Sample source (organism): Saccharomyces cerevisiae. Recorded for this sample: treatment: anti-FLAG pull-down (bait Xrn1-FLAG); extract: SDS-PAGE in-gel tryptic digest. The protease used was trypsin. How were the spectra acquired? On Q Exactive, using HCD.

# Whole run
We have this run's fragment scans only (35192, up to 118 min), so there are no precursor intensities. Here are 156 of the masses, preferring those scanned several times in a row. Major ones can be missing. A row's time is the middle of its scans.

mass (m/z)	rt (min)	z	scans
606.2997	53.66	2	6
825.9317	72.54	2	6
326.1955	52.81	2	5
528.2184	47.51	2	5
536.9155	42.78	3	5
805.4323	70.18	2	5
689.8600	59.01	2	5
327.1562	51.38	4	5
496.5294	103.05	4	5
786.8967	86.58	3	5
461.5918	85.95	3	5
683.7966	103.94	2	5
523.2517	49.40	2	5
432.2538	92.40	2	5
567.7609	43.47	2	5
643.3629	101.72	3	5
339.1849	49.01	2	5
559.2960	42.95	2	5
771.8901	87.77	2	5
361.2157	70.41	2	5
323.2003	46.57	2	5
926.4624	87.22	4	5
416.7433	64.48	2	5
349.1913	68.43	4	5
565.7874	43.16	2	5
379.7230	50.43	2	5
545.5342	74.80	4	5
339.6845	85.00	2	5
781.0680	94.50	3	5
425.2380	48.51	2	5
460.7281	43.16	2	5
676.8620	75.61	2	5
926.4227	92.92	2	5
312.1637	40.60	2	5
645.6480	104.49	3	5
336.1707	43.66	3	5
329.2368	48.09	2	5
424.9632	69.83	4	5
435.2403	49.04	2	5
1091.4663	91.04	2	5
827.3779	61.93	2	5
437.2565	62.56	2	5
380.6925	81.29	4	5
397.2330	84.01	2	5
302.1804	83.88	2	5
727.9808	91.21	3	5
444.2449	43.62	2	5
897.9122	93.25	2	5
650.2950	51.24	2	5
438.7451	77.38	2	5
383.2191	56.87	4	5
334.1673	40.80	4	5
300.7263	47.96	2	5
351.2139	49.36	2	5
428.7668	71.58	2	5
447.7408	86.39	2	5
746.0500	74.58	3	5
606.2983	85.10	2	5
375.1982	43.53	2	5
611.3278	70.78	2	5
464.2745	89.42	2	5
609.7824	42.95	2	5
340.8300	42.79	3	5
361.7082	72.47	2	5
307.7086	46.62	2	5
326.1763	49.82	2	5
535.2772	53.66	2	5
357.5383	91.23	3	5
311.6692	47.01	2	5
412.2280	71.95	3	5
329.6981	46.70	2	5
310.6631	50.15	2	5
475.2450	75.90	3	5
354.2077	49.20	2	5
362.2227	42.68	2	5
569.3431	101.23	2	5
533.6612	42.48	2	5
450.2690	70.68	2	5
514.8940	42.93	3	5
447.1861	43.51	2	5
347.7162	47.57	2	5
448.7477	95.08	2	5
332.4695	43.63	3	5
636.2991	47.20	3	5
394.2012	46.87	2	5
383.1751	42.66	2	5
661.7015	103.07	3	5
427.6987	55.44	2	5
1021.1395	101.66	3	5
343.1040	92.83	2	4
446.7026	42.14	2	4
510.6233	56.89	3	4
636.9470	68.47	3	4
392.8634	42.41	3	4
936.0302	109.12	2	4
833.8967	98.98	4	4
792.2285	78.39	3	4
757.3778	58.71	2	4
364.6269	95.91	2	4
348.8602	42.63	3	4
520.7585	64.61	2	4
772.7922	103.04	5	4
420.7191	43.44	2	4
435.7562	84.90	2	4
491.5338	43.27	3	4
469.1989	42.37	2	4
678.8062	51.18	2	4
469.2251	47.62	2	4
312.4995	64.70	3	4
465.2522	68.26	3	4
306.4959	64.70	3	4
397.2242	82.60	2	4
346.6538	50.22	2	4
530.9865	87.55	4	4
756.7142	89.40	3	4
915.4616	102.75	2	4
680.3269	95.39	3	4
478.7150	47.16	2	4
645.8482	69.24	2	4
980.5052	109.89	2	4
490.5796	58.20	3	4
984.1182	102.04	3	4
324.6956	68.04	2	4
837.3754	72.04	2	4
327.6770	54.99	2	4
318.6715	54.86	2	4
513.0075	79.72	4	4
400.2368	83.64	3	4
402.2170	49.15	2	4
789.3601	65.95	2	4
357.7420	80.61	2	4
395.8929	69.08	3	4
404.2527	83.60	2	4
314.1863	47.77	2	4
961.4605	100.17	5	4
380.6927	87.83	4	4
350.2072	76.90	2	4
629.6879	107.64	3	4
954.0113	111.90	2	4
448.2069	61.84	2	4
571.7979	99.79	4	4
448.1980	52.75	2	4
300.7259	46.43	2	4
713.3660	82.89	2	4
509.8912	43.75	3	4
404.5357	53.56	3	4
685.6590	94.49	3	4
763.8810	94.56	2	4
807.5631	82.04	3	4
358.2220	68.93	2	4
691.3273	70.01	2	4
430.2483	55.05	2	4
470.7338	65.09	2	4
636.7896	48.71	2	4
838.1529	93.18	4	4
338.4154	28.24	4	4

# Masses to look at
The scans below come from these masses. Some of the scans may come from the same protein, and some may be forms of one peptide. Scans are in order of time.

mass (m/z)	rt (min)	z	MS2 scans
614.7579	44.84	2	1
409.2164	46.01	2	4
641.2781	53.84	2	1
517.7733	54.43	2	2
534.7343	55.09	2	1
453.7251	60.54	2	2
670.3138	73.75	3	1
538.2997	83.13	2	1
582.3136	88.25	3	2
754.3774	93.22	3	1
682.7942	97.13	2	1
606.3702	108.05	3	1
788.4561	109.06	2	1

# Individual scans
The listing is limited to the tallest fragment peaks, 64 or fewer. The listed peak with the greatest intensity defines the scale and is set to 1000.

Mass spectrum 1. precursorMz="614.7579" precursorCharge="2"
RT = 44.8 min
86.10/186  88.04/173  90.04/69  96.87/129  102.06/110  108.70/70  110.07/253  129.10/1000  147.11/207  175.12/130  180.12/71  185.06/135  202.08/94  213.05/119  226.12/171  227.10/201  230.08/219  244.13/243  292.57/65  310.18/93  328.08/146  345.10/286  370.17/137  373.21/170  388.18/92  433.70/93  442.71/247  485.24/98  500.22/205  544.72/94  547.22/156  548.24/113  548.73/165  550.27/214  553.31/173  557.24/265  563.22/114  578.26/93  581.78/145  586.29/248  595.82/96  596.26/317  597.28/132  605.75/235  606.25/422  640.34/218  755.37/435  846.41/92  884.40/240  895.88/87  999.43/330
Putative peptide: DNDEDSSYRK 0.99
Marked peaks: [(129.10, "y1-H2O"), (755.37, "y6"), (606.25, "p-NH3++"), (999.43, "y8"), (345.10, "b3"), (557.24, "y9++"), (442.71, "y7++"), (884.40, "y7"), (605.75, "p-H2O++"), (230.08, "b2"), (640.34, "y5"), (147.11, "y1"), (500.22, "y8++"), (553.31, "y4"), (88.04, "a1"), (548.73, "y9-NH3++"), (328.08, "b3-NH3"), (213.05, "b2-NH3"), (548.24, "y9-H2O++"), (102.06, "E immonium"), (202.08, "a2"), (433.70, "y7-H2O++")]

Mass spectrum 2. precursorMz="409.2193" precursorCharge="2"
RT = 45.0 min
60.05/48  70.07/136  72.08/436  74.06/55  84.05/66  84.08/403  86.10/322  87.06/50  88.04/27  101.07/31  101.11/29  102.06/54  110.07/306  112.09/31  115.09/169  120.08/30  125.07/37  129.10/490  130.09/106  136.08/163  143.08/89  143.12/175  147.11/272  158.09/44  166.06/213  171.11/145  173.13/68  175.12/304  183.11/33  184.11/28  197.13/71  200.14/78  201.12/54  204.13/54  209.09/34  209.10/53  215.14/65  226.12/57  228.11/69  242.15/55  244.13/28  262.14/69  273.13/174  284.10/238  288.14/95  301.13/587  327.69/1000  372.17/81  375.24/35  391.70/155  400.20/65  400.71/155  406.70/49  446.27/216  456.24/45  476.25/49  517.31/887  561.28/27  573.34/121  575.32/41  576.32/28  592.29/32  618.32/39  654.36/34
Putative peptide: YHAATVR 0.98
Marked peaks: [(327.69, "y6++"), (517.31, "y5"), (301.13, "b2"), (72.08, "V immonium"), (110.07, "H immonium"), (175.12, "y1"), (446.27, "y4"), (273.13, "a2"), (115.09, "AA-CO internal"), (136.08, "Y immonium"), (400.71, "p-NH3++"), (143.08, "AA internal"), (372.17, "b3"), (173.13, "TV-CO internal"), (226.12, "AAT-H2O internal"), (74.06, "T immonium"), (201.12, "TV internal"), (209.10, "HA internal"), (158.09, "y1-NH3"), (375.24, "y3"), (654.36, "y6"), (183.11, "TV-H2O internal"), (112.09, "R-NH3 immonium"), (244.13, "AAT internal")]

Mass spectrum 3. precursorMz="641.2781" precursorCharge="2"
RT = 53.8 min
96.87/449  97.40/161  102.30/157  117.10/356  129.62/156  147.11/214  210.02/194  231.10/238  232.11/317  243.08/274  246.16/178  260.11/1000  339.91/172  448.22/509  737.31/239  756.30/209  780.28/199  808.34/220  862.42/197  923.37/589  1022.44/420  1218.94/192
Putative peptide: VC[+57.0215]VDASSDPM[+15.9949]GK 0.99
Marked peaks: [(260.11, "b2"), (923.37, "y9"), (448.22, "y4"), (1022.44, "y10"), (232.11, "a2"), (737.31, "y7"), (808.34, "y8"), (147.11, "y1")]

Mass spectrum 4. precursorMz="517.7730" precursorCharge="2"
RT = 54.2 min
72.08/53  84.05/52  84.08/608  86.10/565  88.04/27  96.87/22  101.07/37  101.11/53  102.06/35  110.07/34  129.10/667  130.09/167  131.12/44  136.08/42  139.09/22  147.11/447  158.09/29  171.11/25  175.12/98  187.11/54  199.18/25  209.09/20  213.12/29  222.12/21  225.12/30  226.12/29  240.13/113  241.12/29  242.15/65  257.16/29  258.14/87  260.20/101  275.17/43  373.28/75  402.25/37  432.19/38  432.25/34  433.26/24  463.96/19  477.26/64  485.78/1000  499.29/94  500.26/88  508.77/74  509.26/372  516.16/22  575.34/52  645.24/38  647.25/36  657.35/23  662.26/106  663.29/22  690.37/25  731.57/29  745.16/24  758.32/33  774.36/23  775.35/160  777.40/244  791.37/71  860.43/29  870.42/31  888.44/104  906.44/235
Putative peptide: KESDSDLIK 0.99
Marked peaks: [(129.10, "y1-H2O"), (84.08, "K-NH3 immonium"), (86.10, "L/I immonium"), (147.11, "y1"), (509.26, "p-NH3++"), (777.40, "y7"), (906.44, "y8"), (130.09, "y1-NH3"), (775.35, "b7"), (240.13, "b2-H2O"), (662.26, "b6"), (888.44, "b8"), (260.20, "y2"), (258.14, "b2"), (373.28, "y3"), (508.77, "p-H2O++"), (101.11, "a1"), (575.34, "y5"), (84.05, "E-H2O immonium"), (645.24, "b6-NH3"), (102.06, "E immonium"), (758.32, "b7-NH3"), (870.42, "b8-H2O"), (860.43, "a8"), (241.12, "b2-NH3"), (88.04, "D immonium"), (690.37, "y6")]

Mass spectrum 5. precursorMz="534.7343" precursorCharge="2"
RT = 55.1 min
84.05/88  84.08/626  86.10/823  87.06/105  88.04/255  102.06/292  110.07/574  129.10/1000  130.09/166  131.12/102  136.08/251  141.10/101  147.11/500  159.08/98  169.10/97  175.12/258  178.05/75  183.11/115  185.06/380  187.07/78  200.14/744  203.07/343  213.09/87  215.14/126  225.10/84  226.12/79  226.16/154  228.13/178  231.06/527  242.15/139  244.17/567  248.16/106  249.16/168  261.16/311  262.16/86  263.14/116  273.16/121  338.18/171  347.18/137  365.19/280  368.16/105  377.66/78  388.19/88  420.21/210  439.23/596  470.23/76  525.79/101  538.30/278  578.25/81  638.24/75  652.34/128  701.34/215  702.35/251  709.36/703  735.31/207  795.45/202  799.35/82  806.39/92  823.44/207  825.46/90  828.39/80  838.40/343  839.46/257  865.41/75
Putative peptide: DDEGNVTYR 0.99
Marked peaks: [(709.36, "y6"), (439.23, "y3"), (231.06, "b2"), (203.07, "a2"), (838.40, "y7"), (102.06, "E immonium"), (538.30, "y4"), (175.12, "y1"), (88.04, "a1"), (136.08, "Y immonium"), (338.18, "y2"), (652.34, "y5"), (87.06, "N immonium"), (84.05, "E-H2O immonium")]

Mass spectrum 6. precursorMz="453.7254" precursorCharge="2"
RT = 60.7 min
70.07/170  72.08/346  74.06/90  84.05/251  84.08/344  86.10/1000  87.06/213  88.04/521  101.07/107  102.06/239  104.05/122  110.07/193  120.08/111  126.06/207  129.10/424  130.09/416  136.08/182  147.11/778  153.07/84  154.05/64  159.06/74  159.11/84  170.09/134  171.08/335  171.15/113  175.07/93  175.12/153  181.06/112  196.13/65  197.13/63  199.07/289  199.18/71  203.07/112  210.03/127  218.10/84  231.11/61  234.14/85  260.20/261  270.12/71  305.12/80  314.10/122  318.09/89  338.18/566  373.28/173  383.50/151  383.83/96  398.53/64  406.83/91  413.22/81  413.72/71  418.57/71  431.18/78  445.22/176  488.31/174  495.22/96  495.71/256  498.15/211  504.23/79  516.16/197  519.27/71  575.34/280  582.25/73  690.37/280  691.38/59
Compared with scan 4, this peptide measures about 128.10 Da lighter. Shared peaks include scan 4's y1, y2, y3, y5 and y6.
Putative peptide: ESDSDLIK 0.99
Marked peaks: [(86.10, "L/I immonium"), (147.11, "y1"), (88.04, "D immonium"), (129.10, "y1-H2O"), (130.09, "y1-NH3"), (84.08, "K-NH3 immonium"), (199.07, "b2-H2O"), (575.34, "y5"), (690.37, "y6"), (260.20, "y2"), (84.05, "E-H2O immonium"), (102.06, "a1"), (516.16, "b5-H2O"), (488.31, "y4"), (373.28, "y3"), (314.10, "b3-H2O"), (318.09, "DSD internal"), (431.18, "DSDL internal")]

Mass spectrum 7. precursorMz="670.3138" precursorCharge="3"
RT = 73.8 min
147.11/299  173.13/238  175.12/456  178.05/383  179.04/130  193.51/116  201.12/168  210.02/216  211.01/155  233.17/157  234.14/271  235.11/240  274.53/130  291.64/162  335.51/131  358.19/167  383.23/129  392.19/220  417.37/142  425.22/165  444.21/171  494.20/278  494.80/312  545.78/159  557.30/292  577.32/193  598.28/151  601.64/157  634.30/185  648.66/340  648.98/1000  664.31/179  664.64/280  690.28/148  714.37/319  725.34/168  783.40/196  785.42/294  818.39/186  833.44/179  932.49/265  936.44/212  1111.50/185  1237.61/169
Putative peptide: HM[+15.9949]QDKDFSAFAHETISK selected as M+1 0.98
Marked peaks: [(714.37, "y6"), (147.11, "y1"), (785.42, "y7"), (664.64, "p-NH3+++ iso1"), (494.20, "b8-H2O++"), (234.14, "y2"), (932.49, "y8"), (577.32, "y5"), (664.31, "p-NH3+++"), (1237.61, "y11"), (545.78, "y10++")]

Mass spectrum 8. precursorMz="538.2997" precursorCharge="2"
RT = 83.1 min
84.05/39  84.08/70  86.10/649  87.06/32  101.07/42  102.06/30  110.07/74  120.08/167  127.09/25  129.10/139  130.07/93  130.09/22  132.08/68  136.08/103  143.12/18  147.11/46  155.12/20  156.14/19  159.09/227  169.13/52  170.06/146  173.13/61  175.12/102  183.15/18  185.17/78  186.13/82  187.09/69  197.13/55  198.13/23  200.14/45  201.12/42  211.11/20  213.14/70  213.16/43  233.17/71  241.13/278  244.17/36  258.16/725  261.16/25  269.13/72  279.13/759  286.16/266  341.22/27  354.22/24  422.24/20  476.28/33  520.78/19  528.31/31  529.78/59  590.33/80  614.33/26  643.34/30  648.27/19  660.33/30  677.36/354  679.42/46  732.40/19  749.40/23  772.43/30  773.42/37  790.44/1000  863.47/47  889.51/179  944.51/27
Putative peptide: WVLSNSTIR 0.99
Marked peaks: [(790.44, "y7"), (258.16, "a2"), (86.10, "L/I immonium"), (677.36, "y6"), (286.16, "b2"), (159.09, "W immonium"), (889.51, "y8"), (175.12, "y1"), (590.33, "y5"), (185.17, "VL-CO internal"), (173.13, "LS-CO internal"), (529.78, "p-NH3++"), (213.16, "VL internal"), (201.12, "LS internal"), (773.42, "y7-NH3"), (476.28, "y4"), (87.06, "N immonium"), (772.43, "y7-H2O"), (660.33, "y6-NH3")]

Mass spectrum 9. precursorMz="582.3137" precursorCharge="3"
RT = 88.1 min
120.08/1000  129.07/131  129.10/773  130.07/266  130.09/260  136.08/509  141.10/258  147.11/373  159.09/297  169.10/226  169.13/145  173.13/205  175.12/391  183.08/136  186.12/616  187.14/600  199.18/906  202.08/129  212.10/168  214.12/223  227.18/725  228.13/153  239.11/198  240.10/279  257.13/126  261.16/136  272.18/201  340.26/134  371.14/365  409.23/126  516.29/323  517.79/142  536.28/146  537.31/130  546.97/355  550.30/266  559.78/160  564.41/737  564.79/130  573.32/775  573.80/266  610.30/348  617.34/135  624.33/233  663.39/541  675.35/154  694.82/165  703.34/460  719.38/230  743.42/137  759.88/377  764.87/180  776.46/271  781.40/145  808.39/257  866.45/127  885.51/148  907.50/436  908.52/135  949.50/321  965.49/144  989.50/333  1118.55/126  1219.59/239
Putative peptide: LILWTEGDSDNVVKR 0.99
Marked peaks: [(199.18, "a2"), (227.18, "b2"), (703.34, "y12++"), (175.12, "y1"), (759.88, "y13++"), (610.30, "y11++"), (989.50, "y9"), (159.09, "W immonium"), (1219.59, "y11"), (694.82, "y12-NH3++"), (559.78, "y10++"), (340.26, "b3"), (409.23, "y7++"), (1118.55, "y10")]

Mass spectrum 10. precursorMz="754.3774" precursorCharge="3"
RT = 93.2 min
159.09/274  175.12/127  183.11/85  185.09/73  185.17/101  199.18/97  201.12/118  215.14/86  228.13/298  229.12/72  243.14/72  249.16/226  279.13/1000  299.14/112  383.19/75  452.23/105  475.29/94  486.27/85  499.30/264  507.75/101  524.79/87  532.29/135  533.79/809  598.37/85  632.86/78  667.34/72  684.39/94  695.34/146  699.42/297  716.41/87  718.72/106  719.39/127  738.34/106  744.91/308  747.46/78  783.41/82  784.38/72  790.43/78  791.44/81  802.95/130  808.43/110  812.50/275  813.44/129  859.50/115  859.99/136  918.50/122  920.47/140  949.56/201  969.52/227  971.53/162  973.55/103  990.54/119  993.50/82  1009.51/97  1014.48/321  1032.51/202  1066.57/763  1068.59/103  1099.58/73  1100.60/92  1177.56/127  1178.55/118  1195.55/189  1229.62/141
Putative peptide: YIAAHNNFTYPGVETWLHK 0.90
Marked peaks: [(533.79, "y9++"), (1066.57, "y9"), (1014.48, "b9-H2O"), (159.09, "W immonium"), (969.52, "y8"), (249.16, "a2"), (1195.55, "b10"), (1229.62, "y10"), (813.44, "y6"), (1177.56, "b10-H2O"), (507.75, "b9-H2O++"), (684.39, "y5"), (524.79, "y9-H2O++"), (383.19, "PGVE internal"), (784.38, "b7")]

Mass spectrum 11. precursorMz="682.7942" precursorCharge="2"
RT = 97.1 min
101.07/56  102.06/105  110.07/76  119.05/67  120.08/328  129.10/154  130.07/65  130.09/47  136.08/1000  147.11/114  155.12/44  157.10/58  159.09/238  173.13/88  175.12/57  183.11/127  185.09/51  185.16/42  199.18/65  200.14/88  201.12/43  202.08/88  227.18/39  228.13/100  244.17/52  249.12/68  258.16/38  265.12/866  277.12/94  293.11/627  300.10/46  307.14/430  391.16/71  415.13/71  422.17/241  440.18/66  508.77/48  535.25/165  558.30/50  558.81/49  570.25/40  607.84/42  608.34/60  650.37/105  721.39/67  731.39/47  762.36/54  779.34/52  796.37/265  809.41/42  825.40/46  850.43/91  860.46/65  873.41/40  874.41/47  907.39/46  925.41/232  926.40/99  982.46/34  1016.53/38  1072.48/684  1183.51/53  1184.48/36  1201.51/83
Putative peptide: YEFENFLDC[+57.0215]K 0.99
Marked peaks: [(136.08, "Y immonium"), (265.12, "a2"), (1072.48, "y8"), (293.11, "b2"), (307.14, "y2"), (120.08, "F immonium"), (796.37, "y6"), (422.17, "y3"), (925.41, "y7"), (535.25, "y4"), (129.10, "y1-H2O"), (147.11, "y1"), (102.06, "E immonium"), (926.40, "b7-NH3"), (277.12, "EF internal"), (1201.51, "y9"), (391.16, "FEN internal"), (249.12, "EF-CO internal"), (440.18, "b3"), (1183.51, "y9-H2O"), (779.34, "y6-NH3"), (130.09, "y1-NH3"), (1184.48, "y9-NH3")]

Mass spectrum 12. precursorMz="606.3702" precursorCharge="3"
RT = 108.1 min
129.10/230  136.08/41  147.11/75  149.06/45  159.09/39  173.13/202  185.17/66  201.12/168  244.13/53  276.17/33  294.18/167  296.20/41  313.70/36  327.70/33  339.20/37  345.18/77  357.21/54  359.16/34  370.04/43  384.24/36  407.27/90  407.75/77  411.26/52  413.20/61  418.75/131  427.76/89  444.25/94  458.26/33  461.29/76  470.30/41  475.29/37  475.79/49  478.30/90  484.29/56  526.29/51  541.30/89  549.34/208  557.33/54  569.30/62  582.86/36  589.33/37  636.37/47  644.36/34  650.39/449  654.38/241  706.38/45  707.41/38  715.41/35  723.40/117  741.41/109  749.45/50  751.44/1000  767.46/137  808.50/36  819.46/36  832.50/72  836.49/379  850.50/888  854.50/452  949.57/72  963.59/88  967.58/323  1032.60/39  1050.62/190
Putative peptide: IKDSPLLSIVTTAALFK 0.90
Marked peaks: [(751.44, "y7"), (850.50, "y8"), (854.50, "b8"), (650.39, "y6"), (836.49, "b8-H2O"), (967.58, "b9"), (654.38, "b6"), (129.10, "y1-H2O"), (549.34, "y5"), (173.13, "LS-CO internal"), (1050.62, "y10"), (201.12, "LS internal"), (294.18, "y2"), (767.46, "b7"), (418.75, "b8-H2O++"), (444.25, "b4"), (478.30, "y4"), (407.27, "y3"), (427.76, "b8++"), (541.30, "b5"), (963.59, "y9"), (345.18, "TTAA internal"), (147.11, "y1"), (832.50, "y8-H2O"), (949.57, "b9-H2O"), (413.20, "DSPL internal"), (484.29, "b9++"), (357.21, "b3"), (244.13, "KD internal"), (411.26, "SPLL internal"), (749.45, "b7-H2O"), (636.37, "b6-H2O"), (475.29, "b9-H2O++"), (339.20, "b3-H2O"), (384.24, "b7++"), (276.17, "y2-H2O"), (327.70, "b6++")]

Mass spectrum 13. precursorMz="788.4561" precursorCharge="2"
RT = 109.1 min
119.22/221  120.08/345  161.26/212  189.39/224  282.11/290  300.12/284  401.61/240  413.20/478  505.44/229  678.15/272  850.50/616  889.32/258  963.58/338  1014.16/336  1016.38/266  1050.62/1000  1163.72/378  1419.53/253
Against scan 12, this peptide measures about 241.19 Da lighter. Recurring here: scan 12's y8, y9 and y10. Moved by the same mass: that scan's b6 to 413.20 (b4 here).
Putative peptide: DSPLLSIVTTAALFK 0.90
Marked peaks: [(1050.62, "y10"), (850.50, "y8"), (413.20, "b4"), (1163.72, "y11"), (120.08, "F immonium"), (963.58, "y9"), (282.11, "b3-H2O"), (300.12, "b3")]

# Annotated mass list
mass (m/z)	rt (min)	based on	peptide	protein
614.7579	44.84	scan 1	DNDEDSSYRK	URB1
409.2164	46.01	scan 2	YHAATVR	URB1
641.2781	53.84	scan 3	VC[+57.0215]VDASSDPM[+15.9949]GK	URB1
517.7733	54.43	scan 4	KESDSDLIK	URB1
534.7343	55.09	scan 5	DDEGNVTYR	URB1
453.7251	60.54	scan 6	ESDSDLIK	URB1
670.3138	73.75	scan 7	HM[+15.9949]QDKDFSAFAHETISK selected as M+1	URB1
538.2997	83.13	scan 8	WVLSNSTIR	URB1
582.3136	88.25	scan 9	LILWTEGDSDNVVKR	URB1
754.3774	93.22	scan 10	YIAAHNNFTYPGVETWLHK	URB1
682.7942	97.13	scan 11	YEFENFLDC[+57.0215]K	URB1
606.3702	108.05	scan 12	IKDSPLLSIVTTAALFK	URB1
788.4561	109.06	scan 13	DSPLLSIVTTAALFK	URB1

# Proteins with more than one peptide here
- Scans 1, 2, 3, 4, 5, 6, 7, 8, 9, 10, 11, 12 and 13: 13 peptides of Nucleolar pre-ribosomal-associated protein 1 (URB1, P34241). These scans cover residues 995-1006, 1050-1083, 1135-1160, 1260-1269, 1440-1458, 1509-1517, 1569-1577 and 1747-1761 of its 1764 residues.